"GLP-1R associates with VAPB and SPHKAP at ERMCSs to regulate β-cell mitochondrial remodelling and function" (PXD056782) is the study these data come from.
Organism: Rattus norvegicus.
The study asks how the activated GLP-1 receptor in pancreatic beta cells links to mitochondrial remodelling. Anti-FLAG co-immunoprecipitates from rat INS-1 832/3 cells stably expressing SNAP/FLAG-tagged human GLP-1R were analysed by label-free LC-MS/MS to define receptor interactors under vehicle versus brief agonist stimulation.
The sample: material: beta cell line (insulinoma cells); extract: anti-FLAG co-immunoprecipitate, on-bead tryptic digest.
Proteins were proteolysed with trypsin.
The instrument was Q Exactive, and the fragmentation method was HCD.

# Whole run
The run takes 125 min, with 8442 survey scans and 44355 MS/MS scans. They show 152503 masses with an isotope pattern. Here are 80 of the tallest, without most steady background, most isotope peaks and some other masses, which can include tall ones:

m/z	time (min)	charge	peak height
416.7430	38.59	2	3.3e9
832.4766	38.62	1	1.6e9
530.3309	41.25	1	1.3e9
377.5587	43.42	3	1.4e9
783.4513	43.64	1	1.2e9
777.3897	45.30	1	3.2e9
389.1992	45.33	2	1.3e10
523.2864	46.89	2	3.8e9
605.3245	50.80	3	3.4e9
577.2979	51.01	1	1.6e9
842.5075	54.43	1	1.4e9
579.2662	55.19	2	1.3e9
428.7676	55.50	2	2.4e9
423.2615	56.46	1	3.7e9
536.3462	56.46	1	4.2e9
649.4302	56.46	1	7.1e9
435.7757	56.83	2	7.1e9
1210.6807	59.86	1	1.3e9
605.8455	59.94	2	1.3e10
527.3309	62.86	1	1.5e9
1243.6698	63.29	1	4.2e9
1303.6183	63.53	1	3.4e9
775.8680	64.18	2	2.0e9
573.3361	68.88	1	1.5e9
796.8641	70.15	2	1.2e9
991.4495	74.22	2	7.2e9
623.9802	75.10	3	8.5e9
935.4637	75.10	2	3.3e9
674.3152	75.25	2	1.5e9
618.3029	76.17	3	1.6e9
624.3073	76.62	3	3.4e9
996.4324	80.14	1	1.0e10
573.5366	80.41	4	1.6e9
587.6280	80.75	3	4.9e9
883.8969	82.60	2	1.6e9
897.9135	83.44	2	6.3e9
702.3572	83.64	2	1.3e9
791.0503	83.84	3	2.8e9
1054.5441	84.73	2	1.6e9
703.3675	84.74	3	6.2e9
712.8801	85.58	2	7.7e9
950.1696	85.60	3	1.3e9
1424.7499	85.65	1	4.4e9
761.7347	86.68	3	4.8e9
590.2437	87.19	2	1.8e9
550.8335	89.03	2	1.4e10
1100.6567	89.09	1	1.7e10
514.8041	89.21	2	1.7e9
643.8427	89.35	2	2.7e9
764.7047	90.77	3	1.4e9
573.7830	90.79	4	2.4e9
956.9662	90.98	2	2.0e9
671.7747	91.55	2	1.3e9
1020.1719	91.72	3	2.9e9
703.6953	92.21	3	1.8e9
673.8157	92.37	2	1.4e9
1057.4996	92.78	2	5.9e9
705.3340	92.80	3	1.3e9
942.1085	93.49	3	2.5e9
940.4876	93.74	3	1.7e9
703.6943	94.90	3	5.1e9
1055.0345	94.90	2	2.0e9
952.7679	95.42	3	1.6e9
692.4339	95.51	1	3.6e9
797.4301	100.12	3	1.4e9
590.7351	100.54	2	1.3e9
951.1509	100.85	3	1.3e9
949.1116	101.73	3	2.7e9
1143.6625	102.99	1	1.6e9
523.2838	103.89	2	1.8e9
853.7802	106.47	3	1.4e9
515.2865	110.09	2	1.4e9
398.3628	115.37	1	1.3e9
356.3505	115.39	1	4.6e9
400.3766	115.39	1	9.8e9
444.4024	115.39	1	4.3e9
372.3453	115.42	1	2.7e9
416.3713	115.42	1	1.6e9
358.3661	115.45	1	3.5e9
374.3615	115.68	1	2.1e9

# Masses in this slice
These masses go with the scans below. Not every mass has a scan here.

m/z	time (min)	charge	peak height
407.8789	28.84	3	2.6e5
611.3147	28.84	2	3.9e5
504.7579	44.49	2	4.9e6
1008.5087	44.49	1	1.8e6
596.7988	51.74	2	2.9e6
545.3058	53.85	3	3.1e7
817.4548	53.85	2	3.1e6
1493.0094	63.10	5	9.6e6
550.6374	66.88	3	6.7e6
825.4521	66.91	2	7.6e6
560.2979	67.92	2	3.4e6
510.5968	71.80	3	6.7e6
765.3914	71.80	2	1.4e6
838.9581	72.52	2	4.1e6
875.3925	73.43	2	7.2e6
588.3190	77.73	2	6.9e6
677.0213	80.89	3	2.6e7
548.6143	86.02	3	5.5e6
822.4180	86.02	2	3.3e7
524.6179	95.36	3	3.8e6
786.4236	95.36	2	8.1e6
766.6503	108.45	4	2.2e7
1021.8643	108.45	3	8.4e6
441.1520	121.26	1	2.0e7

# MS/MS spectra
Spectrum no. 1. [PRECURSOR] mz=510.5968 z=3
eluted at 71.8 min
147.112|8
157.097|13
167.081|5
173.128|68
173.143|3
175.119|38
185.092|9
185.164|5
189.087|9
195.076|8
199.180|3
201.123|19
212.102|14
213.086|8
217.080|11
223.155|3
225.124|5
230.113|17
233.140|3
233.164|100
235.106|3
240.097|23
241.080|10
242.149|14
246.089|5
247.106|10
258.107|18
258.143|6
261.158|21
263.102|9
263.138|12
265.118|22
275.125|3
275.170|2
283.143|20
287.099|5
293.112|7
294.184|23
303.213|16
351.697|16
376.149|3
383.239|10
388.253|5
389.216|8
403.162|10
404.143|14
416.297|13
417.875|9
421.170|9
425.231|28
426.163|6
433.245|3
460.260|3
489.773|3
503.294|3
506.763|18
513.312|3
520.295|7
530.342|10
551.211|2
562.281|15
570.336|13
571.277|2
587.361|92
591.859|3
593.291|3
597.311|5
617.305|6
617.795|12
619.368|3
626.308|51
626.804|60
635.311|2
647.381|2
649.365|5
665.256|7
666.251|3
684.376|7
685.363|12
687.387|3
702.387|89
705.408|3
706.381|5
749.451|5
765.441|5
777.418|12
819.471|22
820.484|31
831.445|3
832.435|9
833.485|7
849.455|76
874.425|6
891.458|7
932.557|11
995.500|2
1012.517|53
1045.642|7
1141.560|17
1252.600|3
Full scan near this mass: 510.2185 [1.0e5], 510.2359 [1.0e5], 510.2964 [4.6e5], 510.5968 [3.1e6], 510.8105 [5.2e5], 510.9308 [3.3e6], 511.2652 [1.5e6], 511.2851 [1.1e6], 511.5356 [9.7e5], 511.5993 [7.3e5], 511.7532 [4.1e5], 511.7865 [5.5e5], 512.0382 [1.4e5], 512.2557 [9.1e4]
Peptide candidates: {"FLQEYFDGNLKR": 0.99}
What each peak is:
y1	175.119
internal QE-28	230.113
a2	233.164
internal FD-28	235.106
internal QE-18	240.097
internal LQ	242.149
internal QE	258.107
b2	261.158
internal FD	263.102
internal EY-28	265.118
internal DGN	287.099
internal EY	293.112
y5(2+)	294.184
y2	303.213
y6(2+)	351.697
b3	389.216
internal QEY-18	403.162
y3	416.297
internal QEY	421.170
y7(2+)	425.231
internal YFD	426.163
y8(2+)	506.763
y4-17	513.312
y4	530.342
y9-18(2+)	562.281
y5-17	570.336
y5	587.361
y10-18(2+)	626.308
y10-17(2+)	626.804
y10(2+)	635.311
y6-18	684.376
y6-17	685.363
y6	702.387
y7-18	831.445
y7-17	832.435
y7	849.455
y8-17	995.500
y8	1012.517
y9	1141.560
y10-17	1252.600
Probable second peptide in the scan: SPSELFAQHIVTIVHHVK, 4+, precursor 511.29. Ions: y1 147.112, b2 185.092, y3 383.239, y4 520.295, y5 619.368, y9 1045.642

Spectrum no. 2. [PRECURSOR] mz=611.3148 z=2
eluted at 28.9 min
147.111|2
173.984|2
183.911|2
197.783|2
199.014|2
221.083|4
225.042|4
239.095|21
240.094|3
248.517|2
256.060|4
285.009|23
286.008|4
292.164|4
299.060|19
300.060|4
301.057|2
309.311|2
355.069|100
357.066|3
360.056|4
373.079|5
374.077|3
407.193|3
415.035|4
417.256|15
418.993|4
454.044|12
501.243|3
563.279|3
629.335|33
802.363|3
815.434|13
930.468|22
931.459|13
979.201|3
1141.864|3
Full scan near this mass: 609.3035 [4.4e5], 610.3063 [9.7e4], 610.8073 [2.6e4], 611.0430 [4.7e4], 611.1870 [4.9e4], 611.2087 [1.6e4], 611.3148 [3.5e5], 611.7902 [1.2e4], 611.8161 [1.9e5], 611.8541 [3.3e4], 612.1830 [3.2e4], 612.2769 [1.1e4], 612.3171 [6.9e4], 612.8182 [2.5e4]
Peptide candidates: {"YKDSVPDNRK": 0.98}
What each peak is:
y1	147.111
b2	292.164
b3	407.193
y3	417.256
y5	629.335
y7	815.434
y8	930.468

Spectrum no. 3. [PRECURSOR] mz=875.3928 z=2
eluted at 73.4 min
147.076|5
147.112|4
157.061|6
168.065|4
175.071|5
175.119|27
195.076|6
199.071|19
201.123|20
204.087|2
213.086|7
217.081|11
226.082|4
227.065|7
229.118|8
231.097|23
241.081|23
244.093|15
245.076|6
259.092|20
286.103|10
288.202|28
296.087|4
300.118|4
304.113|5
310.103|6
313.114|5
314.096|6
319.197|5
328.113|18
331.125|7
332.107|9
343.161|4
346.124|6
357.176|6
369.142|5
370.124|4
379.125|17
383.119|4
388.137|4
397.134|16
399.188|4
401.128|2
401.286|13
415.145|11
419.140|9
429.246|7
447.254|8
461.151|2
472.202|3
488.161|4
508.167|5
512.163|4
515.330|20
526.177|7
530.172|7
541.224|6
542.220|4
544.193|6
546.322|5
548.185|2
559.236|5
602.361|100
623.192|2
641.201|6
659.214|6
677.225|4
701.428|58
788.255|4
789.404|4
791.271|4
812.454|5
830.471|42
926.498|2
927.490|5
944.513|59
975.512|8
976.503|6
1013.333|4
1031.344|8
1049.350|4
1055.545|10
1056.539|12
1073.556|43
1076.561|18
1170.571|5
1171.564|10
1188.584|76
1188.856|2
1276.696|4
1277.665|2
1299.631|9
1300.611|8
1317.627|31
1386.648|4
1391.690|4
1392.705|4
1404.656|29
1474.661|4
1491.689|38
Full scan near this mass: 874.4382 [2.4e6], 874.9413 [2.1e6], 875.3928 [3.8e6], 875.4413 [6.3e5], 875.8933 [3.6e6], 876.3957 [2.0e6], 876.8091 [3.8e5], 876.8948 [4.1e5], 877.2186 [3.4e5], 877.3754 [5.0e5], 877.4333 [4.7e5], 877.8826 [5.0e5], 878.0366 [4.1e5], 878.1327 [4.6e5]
Peptide candidates: {"EESSEDENEVSNILR": 0.99}
What each peak is:
internal SS-28	147.076
internal SS-18	157.061
internal SS	175.071
y1	175.119
internal ES-18	199.071
internal ES	217.081
internal EN-18	226.082
internal ED-18	227.065
a2	231.097
b2-18	241.081
internal EN	244.093
internal ED	245.076
b2	259.092
internal ESS-18	286.103
y2	288.202
internal ESS	304.113
internal SED-18	314.096
b3-18	328.113
internal SED	332.107
internal NEV	343.161
b3	346.124
y3	401.286
b4-18	415.145
internal SSED	419.140
internal SEDE	461.151
internal EDEN	488.161
y4	515.330
y5	602.361
b6-18	659.214
b6	677.225
y6	701.428
b7-18	788.255
y7-18	812.454
y7	830.471
y8-18	926.498
y8-17	927.490
y8	944.513
b9-18	1031.344
b9	1049.350
y9-18	1055.545
y9-18 M+1	1056.539
y9	1073.556
y10-18	1170.571
y10-17	1171.564
y10	1188.584
y11	1317.627
y12-18	1386.648
y12	1404.656
y13-17	1474.661
y13	1491.689
Probable second peptide in the scan: DIQDSLTVSNEVQTAK, 2+, precursor 874.44. Ions: y1 147.112, b2 229.118, y3 319.197, b3 357.176, y4 447.254, b4 472.202, y5 546.322, b5 559.236, y7 789.404, y9 975.512, y10 1076.561, y13 1391.690

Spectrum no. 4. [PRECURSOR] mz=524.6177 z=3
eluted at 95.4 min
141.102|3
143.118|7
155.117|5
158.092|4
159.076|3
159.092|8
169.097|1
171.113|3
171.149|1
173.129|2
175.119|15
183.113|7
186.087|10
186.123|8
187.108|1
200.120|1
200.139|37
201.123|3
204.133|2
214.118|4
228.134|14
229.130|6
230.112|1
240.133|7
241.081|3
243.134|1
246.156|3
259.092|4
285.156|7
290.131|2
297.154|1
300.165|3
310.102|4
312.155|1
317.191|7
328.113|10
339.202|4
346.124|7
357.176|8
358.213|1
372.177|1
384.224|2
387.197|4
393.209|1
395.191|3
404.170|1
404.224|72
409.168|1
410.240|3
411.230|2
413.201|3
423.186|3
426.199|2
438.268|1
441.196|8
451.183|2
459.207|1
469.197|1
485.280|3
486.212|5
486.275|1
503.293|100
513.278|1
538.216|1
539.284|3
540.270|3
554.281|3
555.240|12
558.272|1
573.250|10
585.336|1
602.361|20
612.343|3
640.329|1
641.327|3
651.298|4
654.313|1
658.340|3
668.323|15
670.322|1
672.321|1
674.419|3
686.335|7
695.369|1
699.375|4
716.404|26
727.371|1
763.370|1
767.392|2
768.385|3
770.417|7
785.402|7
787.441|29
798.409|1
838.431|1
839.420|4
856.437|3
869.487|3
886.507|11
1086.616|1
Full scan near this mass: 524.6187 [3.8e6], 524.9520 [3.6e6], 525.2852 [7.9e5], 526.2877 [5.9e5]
Peptide candidates: {"NIEESIVANVVSAAR": 0.99}
What each peak is:
internal VA-28	143.118
y1-17	158.092
internal SA	159.076
internal VS-18	169.097
internal VA	171.113
internal SI-28	173.129
y1	175.119
internal SI-18	183.113
internal AN	186.087
internal NV-28	186.123
internal VS	187.108
a2	200.139
internal SI	201.123
internal NV	214.118
b2	228.134
y2-17	229.130
internal SAA	230.112
internal EE-18	241.081
internal IE	243.134
y2	246.156
internal EE	259.092
internal VAN	285.156
y3-17	300.165
y3	317.191
internal EES-18	328.113
internal EES	346.124
b3	357.176
internal IEE	372.177
internal VANV	384.224
y4-17	387.197
y4	404.224
internal IEES	459.207
b4-17	469.197
y5-18	485.280
y5	503.293
b5-18	555.240
b5	573.250
y6-17	585.336
y6	602.361
a6	658.340
b6-18	668.323
b6	686.335
y7-17	699.375
y7	716.404
b7-18	767.392
y8-17	770.417
b7	785.402
y8	787.441
b8-18	838.431
b8-17	839.420
b8	856.437
y9-17	869.487
y9	886.507
y11	1086.616

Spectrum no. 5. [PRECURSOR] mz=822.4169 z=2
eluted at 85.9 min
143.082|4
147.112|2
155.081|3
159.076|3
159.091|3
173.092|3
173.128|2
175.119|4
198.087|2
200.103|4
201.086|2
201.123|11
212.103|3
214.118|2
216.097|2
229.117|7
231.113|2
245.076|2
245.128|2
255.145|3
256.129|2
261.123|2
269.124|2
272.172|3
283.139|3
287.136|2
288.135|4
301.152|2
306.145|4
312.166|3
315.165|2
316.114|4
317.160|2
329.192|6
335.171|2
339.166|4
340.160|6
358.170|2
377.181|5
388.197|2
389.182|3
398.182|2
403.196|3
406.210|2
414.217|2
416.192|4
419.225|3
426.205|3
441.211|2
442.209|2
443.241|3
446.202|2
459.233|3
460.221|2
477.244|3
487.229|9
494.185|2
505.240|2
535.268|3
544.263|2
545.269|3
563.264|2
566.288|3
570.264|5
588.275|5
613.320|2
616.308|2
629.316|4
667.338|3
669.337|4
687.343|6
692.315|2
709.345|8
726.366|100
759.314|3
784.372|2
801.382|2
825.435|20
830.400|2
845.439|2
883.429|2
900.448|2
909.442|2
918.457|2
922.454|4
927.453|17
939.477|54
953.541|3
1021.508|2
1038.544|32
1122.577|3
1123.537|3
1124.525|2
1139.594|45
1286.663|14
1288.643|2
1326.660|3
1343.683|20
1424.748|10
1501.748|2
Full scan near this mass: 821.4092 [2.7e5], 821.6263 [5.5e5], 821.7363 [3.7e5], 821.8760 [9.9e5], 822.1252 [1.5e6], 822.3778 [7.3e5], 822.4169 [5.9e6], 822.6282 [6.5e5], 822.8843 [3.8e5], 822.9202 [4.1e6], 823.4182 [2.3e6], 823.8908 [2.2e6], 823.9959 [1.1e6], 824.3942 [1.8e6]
Peptide candidates: {"AAGTGFTVNVPWNGPR": 0.99}
What each peak is:
b2	143.082
internal GP	155.081
internal GT	159.076
immonium W	159.091
internal TV-28	173.128
y1	175.119
internal GTG-18	198.087
b3	200.103
internal TV	201.123
internal VN	214.118
internal GTG	216.097
y2-17	255.145
internal NGP	269.124
y2	272.172
b4-18	283.139
internal AGTG	287.136
internal TGF-18	288.135
b4	301.152
internal TGF	306.145
y3-17	312.166
internal TVN	315.165
y3	329.192
b5-18	340.160
b5	358.170
internal PWN	398.182
y4-17	426.205
y4	443.241
a6	477.244
b6-18	487.229
b6	505.240
b7-18	588.275
y5	629.316
b8-18	687.343
y6-17	709.345
y6	726.366
b9-18	801.382
y7	825.435
b10-18	900.448
b10	918.457
y8-17	922.454
y8	939.477
y9-17	1021.508
y9	1038.544
y10-17	1122.577
y10	1139.594
y11	1286.663
y12-17	1326.660
y12	1343.683
y14	1501.748

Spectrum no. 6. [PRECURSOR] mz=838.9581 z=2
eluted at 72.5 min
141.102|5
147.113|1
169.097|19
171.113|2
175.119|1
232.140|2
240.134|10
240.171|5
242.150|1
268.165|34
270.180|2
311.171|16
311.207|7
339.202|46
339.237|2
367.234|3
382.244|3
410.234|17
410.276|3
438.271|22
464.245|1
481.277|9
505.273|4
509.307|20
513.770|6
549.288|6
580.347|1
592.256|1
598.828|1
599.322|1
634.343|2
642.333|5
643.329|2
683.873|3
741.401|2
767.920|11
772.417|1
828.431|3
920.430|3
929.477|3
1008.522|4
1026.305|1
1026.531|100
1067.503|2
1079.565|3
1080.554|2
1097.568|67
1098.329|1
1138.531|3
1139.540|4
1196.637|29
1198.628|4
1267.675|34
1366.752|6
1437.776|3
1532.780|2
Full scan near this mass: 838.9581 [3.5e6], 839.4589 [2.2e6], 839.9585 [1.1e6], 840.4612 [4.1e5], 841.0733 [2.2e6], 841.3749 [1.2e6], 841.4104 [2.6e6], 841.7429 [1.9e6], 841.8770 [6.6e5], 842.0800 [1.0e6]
Peptide candidates: {"[Carbamyl]-VPAVAVAPTSVHSSVGR": 0.85}
What each peak is:
internal PA-28	141.102
internal PA	169.097
internal AV	171.113
y1	175.119
y2	232.140
b2	240.134
internal AVA	242.150
internal PAV	268.165
internal VAV	270.180
b3	311.171
internal PAVA	339.202
internal PAVAV	438.271
b5	481.277
y5	505.273
internal PAVAVA	509.307
y10(2+)	513.770
y11(2+)	549.288
b6	580.347
y12(2+)	598.828
y13(2+)	634.343
y6	642.333
y14(2+)	683.873
y7	741.401
y16(2+)	767.920
y8	828.431
y9	929.477
y10-18	1008.522
y10	1026.531
y11-18	1079.565
y11	1097.568
y12	1196.637
y13	1267.675
y14	1366.752
y15	1437.776

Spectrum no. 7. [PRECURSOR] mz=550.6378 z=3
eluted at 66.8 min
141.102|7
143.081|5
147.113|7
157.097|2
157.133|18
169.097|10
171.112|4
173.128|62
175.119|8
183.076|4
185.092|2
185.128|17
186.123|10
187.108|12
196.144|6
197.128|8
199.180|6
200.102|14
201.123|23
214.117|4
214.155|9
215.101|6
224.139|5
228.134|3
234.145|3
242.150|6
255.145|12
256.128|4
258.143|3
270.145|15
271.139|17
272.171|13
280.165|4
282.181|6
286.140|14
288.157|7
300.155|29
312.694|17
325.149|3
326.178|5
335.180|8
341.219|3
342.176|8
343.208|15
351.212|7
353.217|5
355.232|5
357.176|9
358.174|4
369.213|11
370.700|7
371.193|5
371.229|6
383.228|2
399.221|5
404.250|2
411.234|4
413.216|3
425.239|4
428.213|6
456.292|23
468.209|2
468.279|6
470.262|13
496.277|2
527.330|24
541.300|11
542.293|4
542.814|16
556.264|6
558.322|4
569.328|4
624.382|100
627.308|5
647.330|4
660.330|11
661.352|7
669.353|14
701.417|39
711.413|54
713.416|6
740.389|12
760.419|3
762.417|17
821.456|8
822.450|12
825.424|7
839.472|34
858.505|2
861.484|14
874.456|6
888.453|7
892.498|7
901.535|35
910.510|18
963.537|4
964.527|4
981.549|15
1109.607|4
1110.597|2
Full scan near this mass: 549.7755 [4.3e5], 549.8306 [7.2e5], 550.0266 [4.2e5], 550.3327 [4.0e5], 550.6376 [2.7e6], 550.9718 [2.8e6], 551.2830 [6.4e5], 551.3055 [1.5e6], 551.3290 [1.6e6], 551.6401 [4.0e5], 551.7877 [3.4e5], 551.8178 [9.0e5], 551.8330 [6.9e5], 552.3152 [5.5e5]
Peptide candidates: {"LADVAAQAAQSPALAPR": 0.99}
What each peak is:
internal PA-28	141.102
internal AA	143.081
internal SP-28	157.097
a2	157.133
internal PA	169.097
internal VA	171.112
y1	175.119
internal SP	185.092
b2	185.128
internal DV-28	187.108
internal AQ	200.102
internal DV	215.101
internal VAA	242.150
y2-17	255.145
internal SPA	256.128
internal AAQ	271.139
y2	272.171
internal PAL	282.181
internal ADV	286.140
b3	300.155
y6(2+)	312.694
y3-17	326.178
internal AAQA	342.176
y3	343.208
internal PALA	353.217
internal ADVA	357.176
internal AAQS	358.174
internal SPAL	369.213
a4	371.229
b4	399.221
y8-18(2+)	411.234
y4	456.292
b5	470.262
y5	527.330
b6	541.300
y6	624.382
b7	669.353
y7	711.413
b8	740.389
y8-18	821.456
y8-17	822.450
y8	839.472
y9-18	892.498
y9	910.510
y10-18	963.537
y10-17	964.527
y10	981.549
y11	1109.607
Probable second peptide in the scan: TVSLPTVAVSK, 2+, precursor 551.33. Ions: y1 147.113, b2 201.123, y2 234.145, b3 288.157, y4 404.250, y7 701.417, y9 901.535

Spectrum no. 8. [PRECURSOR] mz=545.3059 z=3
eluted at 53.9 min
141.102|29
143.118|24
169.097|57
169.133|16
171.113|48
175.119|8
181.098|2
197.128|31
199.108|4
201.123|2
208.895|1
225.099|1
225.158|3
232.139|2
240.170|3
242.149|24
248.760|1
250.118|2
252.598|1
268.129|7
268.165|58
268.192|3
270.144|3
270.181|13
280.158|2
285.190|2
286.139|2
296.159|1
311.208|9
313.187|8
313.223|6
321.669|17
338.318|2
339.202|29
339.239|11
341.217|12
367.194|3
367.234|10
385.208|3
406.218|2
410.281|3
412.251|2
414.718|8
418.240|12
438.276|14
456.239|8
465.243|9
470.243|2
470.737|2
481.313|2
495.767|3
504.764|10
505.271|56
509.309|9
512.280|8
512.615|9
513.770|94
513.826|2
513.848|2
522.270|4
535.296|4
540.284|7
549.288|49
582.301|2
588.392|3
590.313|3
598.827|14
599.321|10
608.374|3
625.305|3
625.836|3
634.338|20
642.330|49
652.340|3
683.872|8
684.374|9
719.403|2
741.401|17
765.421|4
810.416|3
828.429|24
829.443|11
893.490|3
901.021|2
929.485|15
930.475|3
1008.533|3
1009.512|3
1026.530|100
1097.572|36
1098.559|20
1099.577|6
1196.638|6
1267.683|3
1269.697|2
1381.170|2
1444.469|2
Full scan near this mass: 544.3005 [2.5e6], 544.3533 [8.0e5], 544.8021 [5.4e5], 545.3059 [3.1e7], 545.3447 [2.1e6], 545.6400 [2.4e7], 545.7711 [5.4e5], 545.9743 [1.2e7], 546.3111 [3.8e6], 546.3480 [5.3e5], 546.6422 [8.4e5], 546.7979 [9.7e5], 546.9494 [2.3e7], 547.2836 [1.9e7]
Against scan 6, this peptide measures about 43.01 Da lighter. Recurring here: scan 6's y10(2+), y11, y11(2+), y12, y12(2+), y13, y13(2+) and y14(2+). Moved by the same mass: that scan's b2 to 197.128, b3 to 268.165, b5 to 438.276.
Peptide candidates: {"VPAVAVAPTSVHSSVGR": 0.99}
What each peak is:
internal PA-28	141.102
internal AV-28	143.118
internal PA	169.097
a2	169.133
internal AV	171.113
y1	175.119
internal PT-18	181.098
b2	197.128
internal PT	199.108
internal HS	225.099
y2	232.139
a3	240.170
internal AVA	242.149
internal PTS-18	268.129
b3	268.165
internal APT	270.144
internal VAV	270.181
internal PTS	286.139
y6(2+)	321.669
internal PAVA	339.202
a4	339.239
internal AVAV	341.217
b4	367.234
internal PTSV	385.208
y8(2+)	414.718
y4	418.240
b5	438.276
y9-18(2+)	456.239
y9(2+)	465.243
y10-18(2+)	504.764
y5	505.271
internal PAVAVA	509.309
y16(3+)	512.280
y16(3+) M+1	512.615
y10(2+)	513.770
internal PTSVH	522.270
y11-18(2+)	540.284
y11(2+)	549.288
y12-17(2+)	590.313
y12(2+)	598.827
b7	608.374
y6-17	625.305
y13(2+)	634.338
y6	642.330
y14(2+)	683.872
y14(2+) M+1	684.374
y7	741.401
y8-18	810.416
y8	828.429
y9	929.485
y10-18	1008.533
y10-17	1009.512
y10	1026.530
y11	1097.572
y12	1196.638
y13	1267.683

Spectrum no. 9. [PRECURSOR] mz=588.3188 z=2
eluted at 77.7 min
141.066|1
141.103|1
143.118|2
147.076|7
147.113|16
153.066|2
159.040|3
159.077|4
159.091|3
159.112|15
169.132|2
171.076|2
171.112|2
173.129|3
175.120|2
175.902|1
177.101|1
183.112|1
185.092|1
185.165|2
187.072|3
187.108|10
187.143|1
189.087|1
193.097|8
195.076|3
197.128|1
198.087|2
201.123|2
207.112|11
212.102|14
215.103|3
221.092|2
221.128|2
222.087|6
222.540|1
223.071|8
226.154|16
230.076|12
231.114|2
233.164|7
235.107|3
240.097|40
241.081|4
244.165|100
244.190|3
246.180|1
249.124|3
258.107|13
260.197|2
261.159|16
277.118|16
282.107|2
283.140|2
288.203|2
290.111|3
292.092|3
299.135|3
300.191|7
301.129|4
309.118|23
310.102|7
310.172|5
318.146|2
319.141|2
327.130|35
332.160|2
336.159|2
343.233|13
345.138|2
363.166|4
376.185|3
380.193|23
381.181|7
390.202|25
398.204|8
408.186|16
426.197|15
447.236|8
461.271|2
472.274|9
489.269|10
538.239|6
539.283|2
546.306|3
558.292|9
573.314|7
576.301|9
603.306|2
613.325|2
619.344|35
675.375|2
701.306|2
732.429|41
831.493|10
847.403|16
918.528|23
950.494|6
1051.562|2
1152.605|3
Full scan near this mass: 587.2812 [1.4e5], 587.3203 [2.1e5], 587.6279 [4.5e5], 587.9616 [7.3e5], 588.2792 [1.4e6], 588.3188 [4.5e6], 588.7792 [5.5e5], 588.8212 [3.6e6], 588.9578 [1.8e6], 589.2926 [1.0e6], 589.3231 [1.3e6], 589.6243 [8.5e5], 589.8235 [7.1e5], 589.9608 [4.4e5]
Peptide candidates: {"EQSVLFEVPK": 0.99}
What each peak is:
y1	147.113
internal SV-28	159.112
internal VP-28	169.132
internal SV	187.108
internal VP	197.128
y2-18	226.154
internal LF-28	233.164
b2-18	240.097
b2-17	241.081
y2	244.165
internal FE-28	249.124
b2	258.107
internal LF	261.159
internal FE	277.118
internal SVL	300.191
y5(2+)	310.172
b3-18	327.130
y3	343.233
b3	345.138
internal FEV	376.185
internal LFE	390.202
b4-18	426.197
y4	472.274
internal VLFE	489.269
b5-18	539.283
y5	619.344
y6	732.429
y7	831.493
y8	918.528

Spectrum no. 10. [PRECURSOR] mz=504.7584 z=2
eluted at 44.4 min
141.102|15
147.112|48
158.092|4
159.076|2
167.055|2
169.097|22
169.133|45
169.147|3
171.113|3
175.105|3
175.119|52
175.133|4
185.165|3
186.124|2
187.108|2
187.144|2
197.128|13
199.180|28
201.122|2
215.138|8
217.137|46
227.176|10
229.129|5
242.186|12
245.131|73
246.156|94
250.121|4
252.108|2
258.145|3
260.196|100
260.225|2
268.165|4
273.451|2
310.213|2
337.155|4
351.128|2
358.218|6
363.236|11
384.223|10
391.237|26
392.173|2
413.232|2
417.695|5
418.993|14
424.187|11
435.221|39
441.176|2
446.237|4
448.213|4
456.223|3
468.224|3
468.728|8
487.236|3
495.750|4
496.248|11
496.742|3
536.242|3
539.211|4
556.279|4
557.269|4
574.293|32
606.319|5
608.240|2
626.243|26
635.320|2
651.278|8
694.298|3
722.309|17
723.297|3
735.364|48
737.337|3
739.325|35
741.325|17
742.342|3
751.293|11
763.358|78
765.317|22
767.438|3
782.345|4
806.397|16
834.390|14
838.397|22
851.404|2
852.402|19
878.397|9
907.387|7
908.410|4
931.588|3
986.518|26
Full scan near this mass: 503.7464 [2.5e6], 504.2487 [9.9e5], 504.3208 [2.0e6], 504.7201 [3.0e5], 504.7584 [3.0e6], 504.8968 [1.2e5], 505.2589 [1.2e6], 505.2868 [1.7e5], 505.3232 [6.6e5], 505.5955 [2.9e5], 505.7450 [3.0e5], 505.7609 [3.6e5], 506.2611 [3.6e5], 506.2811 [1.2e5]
Peptide candidates: {"LLADQAEAR plus a sodium ion in place of a proton (+21.982 Da), site not determined": 0.90}
What each peak is:
y1-17	158.092
y1	175.119
a2	199.180
b2	227.176
y2-17	229.129
y2	246.156
b4	435.221
y4	446.237
y8(2+)	448.213
precursor-18(2+)	495.750
precursor-17(2+)	496.248
y5-18	556.279
y5-17	557.269
y5	574.293
a7	735.364
b7	763.358
y7-17	765.317
y7	782.345
a8	806.397
b8	834.390
y8-17	878.397

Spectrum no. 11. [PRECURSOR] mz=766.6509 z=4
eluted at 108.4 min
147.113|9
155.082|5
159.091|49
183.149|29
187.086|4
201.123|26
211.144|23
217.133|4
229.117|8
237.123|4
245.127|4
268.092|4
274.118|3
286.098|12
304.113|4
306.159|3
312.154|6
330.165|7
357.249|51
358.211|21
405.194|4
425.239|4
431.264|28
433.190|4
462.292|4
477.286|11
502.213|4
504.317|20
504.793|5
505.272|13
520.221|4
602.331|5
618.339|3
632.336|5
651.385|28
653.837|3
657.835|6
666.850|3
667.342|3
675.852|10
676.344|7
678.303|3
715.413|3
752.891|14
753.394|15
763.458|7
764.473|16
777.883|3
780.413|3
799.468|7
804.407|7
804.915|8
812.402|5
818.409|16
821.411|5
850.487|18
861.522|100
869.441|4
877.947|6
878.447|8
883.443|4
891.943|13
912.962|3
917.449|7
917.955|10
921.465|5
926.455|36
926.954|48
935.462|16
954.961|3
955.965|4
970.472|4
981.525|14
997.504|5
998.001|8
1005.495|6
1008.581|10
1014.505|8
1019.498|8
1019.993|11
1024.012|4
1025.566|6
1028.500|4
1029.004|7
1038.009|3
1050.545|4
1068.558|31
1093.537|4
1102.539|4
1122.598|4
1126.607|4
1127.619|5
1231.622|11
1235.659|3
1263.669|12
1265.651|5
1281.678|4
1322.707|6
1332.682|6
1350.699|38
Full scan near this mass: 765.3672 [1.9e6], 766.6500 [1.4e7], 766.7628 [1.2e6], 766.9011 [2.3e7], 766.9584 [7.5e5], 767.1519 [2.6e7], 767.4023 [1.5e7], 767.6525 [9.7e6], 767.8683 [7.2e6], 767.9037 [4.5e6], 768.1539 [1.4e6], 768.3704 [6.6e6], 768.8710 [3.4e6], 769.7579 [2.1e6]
Peptide candidates: {"DITLSIRPETHSPGMFSWFPIFFPIK": 0.99}
What each peak is:
y1	147.113
internal PG	155.082
immonium W	159.091
internal PI-28	183.149
a2	201.123
internal PI	211.144
internal FP-28	217.133
b2	229.117
internal FP	245.127
internal SW	274.118
b3-18	312.154
b3	330.165
y3	357.249
internal FPI	358.211
b4-18	425.239
y7(2+)	431.264
internal PGMF	433.190
y4	504.317
y8(2+)	504.793
internal PGMFS	520.221
internal PIFFP	602.331
b11(2+)	632.336
y5	651.385
b12-18(2+)	666.850
b12-17(2+)	667.342
b12(2+)	675.852
internal PIFFPI	715.413
b14(2+)	752.891
b14(2+) M+1	753.394
y6	764.473
y12(2+)	780.413
b7	799.468
b15(2+)	818.409
y7	861.522
b16(2+)	891.943
b17-18(2+)	926.455
b17-17(2+)	926.954
b17(2+)	935.462
y8	1008.581
b18-18(2+)	1019.498
b18-17(2+)	1019.993
b9	1025.566
b18(2+)	1028.500
b18(2+) M+1	1029.004
b10	1126.607
b10 M+1	1127.619
b11	1263.669
a12	1322.707
b12-18	1332.682
b12	1350.699

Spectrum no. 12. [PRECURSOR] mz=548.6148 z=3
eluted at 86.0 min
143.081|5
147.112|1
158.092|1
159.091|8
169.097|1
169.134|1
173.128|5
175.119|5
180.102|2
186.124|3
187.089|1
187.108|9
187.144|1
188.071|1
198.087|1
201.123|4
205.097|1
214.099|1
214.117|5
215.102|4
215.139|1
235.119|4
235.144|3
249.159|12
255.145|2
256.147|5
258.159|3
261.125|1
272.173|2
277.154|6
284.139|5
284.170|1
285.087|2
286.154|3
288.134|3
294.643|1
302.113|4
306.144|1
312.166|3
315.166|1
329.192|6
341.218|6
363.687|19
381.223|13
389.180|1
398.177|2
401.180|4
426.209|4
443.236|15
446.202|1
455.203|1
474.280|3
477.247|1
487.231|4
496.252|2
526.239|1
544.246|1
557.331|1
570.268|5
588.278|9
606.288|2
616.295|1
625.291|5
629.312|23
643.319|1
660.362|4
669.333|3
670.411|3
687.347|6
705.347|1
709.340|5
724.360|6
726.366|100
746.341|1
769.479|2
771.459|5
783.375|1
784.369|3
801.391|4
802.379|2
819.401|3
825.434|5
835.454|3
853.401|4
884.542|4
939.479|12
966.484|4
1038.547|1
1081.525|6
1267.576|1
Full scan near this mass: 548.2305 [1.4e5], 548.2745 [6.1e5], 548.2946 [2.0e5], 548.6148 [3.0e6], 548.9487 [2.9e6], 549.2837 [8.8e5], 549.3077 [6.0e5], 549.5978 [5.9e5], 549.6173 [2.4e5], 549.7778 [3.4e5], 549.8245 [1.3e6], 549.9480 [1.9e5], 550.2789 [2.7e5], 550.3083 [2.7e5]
Same neutral mass as scan 5, in a different charge state and at about the same time. Shared peaks include scan 5's y2, y3, y4, y5, y6, y7, y8 and y9.
Peptide candidates: {"AAGTGFTVNVPWNGPR": 0.99}
What each peak is:
b2	143.081
y1-17	158.092
immonium W	159.091
internal TV-28	173.128
y1	175.119
internal VN-28	186.124
internal TV	201.123
internal GF	205.097
internal VN	214.117
y2-17	255.145
y2	272.173
internal PW	284.139
internal TGF-18	288.134
internal TGF	306.144
y3-17	312.166
internal TVN	315.166
y3	329.192
y6(2+)	363.687
y4-17	426.209
y4	443.236
internal PWNG	455.203
b6-18	487.231
b7-18	588.278
b7	606.288
y5	629.312
b8-18	687.347
y6-17	709.340
y6	726.366
b9-18	801.391
b9-17	802.379
b9	819.401
y7	825.434
y8	939.479
y9	1038.547

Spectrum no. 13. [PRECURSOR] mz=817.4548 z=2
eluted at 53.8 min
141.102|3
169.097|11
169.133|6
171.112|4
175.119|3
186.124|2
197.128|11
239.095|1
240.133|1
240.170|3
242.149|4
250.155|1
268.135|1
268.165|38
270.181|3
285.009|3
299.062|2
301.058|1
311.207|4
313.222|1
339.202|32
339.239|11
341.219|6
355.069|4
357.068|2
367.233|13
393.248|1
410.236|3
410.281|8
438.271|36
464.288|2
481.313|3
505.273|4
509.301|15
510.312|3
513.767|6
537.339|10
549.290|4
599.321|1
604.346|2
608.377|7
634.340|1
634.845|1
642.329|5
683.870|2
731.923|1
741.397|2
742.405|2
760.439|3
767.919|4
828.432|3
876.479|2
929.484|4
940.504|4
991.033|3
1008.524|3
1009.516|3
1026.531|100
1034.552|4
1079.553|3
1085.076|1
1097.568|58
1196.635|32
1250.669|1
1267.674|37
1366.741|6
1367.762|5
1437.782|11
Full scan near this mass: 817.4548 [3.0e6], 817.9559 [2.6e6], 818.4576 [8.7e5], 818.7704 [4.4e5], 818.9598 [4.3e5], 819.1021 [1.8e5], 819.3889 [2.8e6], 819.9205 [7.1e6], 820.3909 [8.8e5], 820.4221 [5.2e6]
Same neutral mass as scan 8, at another charge and at about the same time. Recurring here: that scan's y10, y10(2+), y11, y11(2+), y12, y13, y13(2+) and y14(2+).
Peptide candidates: {"VPAVAVAPTSVHSSVGR": 0.99}
What each peak is:
internal PA-28	141.102
internal PA	169.097
a2	169.133
internal AV	171.112
y1	175.119
b2	197.128
a3	240.170
internal AVA	242.149
b3-18	250.155
b3	268.165
internal VAV	270.181
internal PAVA	339.202
a4	339.239
internal AVAV	341.219
b4	367.233
b5	438.271
y5	505.273
y10(2+)	513.767
b6	537.339
y11(2+)	549.290
b7	608.377
y13(2+)	634.340
y13(2+) M+1	634.845
y6	642.329
y14(2+)	683.870
y7	741.397
y16(2+)	767.919
y8	828.432
y9	929.484
y10-18	1008.524
y10	1026.531
y11-18	1079.553
y11	1097.568
y12	1196.635
y13	1267.674
y14	1366.741
y15	1437.782

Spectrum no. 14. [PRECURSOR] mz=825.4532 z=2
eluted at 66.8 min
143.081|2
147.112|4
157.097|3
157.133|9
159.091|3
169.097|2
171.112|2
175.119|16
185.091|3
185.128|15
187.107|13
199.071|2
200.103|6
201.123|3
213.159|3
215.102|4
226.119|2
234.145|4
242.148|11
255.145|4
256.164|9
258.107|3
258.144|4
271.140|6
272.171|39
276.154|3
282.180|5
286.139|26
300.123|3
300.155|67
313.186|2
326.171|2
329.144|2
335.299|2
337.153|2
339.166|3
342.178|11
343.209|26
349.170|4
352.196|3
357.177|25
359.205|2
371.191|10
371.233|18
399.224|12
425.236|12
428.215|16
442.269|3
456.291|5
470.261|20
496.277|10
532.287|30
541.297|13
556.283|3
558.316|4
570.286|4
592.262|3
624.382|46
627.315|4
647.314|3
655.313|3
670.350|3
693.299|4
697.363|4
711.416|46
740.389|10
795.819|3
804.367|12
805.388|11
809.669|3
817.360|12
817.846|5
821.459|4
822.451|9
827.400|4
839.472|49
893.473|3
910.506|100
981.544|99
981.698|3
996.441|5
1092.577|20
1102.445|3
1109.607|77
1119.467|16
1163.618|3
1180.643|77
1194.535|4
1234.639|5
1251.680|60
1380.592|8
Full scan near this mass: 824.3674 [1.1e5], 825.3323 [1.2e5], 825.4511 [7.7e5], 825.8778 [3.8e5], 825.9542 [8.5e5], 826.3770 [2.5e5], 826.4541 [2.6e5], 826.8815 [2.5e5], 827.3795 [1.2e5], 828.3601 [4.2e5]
Same neutral mass as scan 7, at another charge and at about the same time. Shared peaks include that scan's y3, y4, y6, y7, y8, y9, y10 and y11.
Peptide candidates: {"LADVAAQAAQSPALAPR": 0.99}
What each peak is:
internal AA	143.081
internal SP-28	157.097
a2	157.133
internal PA	169.097
internal VA	171.112
y1	175.119
internal SP	185.091
b2	185.128
internal DV-28	187.107
internal AQ	200.103
internal DV	215.102
internal VAA	242.148
y2-17	255.145
internal ALA	256.164
internal AAQ	271.140
y2	272.171
internal PAL	282.180
internal ADV	286.139
b3	300.155
internal AAQA	342.178
y3	343.209
internal ADVA	357.177
b4	399.224
a5	442.269
y4	456.291
b5	470.261
b6	541.297
y6	624.382
y7	711.416
b8	740.389
y8-18	821.459
y8-17	822.451
y8	839.472
y9	910.506
y10	981.544
y11-17	1092.577
y11	1109.607
y12-17	1163.618
y12	1180.643
y13	1251.680

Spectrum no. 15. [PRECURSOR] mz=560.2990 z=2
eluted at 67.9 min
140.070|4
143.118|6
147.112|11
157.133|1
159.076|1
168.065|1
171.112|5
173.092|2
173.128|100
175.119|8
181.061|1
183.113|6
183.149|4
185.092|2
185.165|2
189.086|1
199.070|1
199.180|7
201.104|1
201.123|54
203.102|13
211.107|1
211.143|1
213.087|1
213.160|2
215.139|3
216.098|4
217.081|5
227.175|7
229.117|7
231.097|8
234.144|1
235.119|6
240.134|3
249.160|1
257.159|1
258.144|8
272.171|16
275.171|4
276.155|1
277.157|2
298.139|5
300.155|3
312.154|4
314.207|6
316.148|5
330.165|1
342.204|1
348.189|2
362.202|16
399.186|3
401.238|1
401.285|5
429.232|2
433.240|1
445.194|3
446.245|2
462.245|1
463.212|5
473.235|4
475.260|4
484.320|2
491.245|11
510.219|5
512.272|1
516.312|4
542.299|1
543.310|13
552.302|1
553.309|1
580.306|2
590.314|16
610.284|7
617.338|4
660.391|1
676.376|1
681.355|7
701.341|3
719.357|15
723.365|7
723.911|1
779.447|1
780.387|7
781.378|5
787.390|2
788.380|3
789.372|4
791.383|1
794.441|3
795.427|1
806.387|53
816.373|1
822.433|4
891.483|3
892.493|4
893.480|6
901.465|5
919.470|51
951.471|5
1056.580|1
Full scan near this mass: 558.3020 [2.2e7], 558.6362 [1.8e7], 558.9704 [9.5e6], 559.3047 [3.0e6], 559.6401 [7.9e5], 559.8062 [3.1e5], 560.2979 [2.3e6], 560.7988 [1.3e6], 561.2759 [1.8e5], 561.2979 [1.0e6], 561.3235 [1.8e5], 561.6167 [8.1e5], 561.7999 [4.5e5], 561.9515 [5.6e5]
Peptide candidates: {"SILSEVESQK": 0.99}
What each peak is:
y1	147.112
a2	173.128
b2-18	183.113
internal SE-28	189.086
internal SE-18	199.070
internal IL-28	199.180
b2	201.123
internal EV-18	211.107
internal SQ	216.098
internal SE	217.081
internal IL	227.175
internal EV	229.117
y2-18	257.159
y2-17	258.144
y2	275.171
internal SEV-18	298.139
internal LSE-18	312.154
b3	314.207
internal SEV	316.148
internal LSE	330.165
y3	362.202
b4	401.238
internal LSEV	429.232
internal SEVE	445.194
y4-18	473.235
y4	491.245
b5-18	512.272
y5	590.314
y6-18	701.341
y6	719.357
y7-18	788.380
y7	806.387
y8-18	901.465
y8	919.470

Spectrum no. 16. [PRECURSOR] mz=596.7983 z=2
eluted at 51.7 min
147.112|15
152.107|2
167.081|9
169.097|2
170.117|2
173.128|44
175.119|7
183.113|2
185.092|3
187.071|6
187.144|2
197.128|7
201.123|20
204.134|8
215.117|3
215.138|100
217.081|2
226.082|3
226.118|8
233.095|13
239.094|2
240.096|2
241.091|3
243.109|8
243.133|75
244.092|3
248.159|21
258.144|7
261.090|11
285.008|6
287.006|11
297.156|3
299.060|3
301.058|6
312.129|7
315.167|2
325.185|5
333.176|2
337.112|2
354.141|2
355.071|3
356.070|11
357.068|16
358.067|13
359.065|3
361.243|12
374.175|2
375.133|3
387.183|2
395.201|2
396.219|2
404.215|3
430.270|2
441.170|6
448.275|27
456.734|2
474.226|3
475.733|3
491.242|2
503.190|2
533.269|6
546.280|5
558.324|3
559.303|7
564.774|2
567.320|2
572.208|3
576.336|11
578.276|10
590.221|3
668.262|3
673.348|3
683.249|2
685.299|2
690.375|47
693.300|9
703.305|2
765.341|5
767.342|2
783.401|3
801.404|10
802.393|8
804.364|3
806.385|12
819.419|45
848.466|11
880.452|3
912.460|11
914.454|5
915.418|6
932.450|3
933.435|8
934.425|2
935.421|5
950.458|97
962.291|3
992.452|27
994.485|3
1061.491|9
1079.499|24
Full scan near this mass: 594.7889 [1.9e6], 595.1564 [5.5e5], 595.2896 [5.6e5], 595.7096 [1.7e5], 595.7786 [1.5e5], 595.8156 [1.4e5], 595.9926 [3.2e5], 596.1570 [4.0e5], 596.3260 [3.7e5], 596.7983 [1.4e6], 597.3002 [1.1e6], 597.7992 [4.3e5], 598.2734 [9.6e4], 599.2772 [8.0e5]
Peptide candidates: {"LEMENQSLTK": 0.99}
What each peak is:
y1	147.112
internal SL-28	173.128
internal SL-18	183.113
internal SL	201.123
a2	215.138
internal EN-18	226.082
internal EM-28	233.095
internal NQ	243.109
b2	243.133
internal EN	244.092
y2	248.159
internal EM	261.090
y3	361.243
b3	374.175
internal MEN	375.133
y4	448.275
y8(2+)	475.733
internal MENQ	503.190
y5-18	558.324
y5-17	559.303
y5	576.336
y6-17	673.348
y6	690.375
y7-18	801.404
y7-17	802.393
y7	819.419
y8-18	932.450
y8-17	933.435
y8	950.458
y9-18	1061.491
y9	1079.499

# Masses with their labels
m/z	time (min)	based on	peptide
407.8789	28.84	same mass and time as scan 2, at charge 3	YKDSVPDNRK
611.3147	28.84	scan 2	YKDSVPDNRK
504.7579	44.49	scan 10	LLADQAEAR, carrying a sodium ion in place of a proton (+21.982 Da) at an undetermined site
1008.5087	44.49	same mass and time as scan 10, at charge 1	LLADQAEAR + a sodium ion in place of a proton (+21.982 Da) (site open)
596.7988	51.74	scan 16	LEMENQSLTK
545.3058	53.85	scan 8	VPAVAVAPTSVHSSVGR
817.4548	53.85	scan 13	VPAVAVAPTSVHSSVGR
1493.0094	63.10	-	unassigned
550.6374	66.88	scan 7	LADVAAQAAQSPALAPR
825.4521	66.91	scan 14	LADVAAQAAQSPALAPR
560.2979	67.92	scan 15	SILSEVESQK
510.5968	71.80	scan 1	FLQEYFDGNLKR
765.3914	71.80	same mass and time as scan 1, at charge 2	FLQEYFDGNLKR
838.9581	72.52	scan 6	[Carbamyl]-VPAVAVAPTSVHSSVGR
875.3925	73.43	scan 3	EESSEDENEVSNILR
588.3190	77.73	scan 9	EQSVLFEVPK
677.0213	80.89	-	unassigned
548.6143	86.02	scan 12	AAGTGFTVNVPWNGPR
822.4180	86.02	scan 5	AAGTGFTVNVPWNGPR
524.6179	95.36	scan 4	NIEESIVANVVSAAR
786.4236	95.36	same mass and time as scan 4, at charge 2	NIEESIVANVVSAAR
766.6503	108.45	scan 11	DITLSIRPETHSPGMFSWFPIFFPIK
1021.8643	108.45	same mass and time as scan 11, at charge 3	DITLSIRPETHSPGMFSWFPIFFPIK
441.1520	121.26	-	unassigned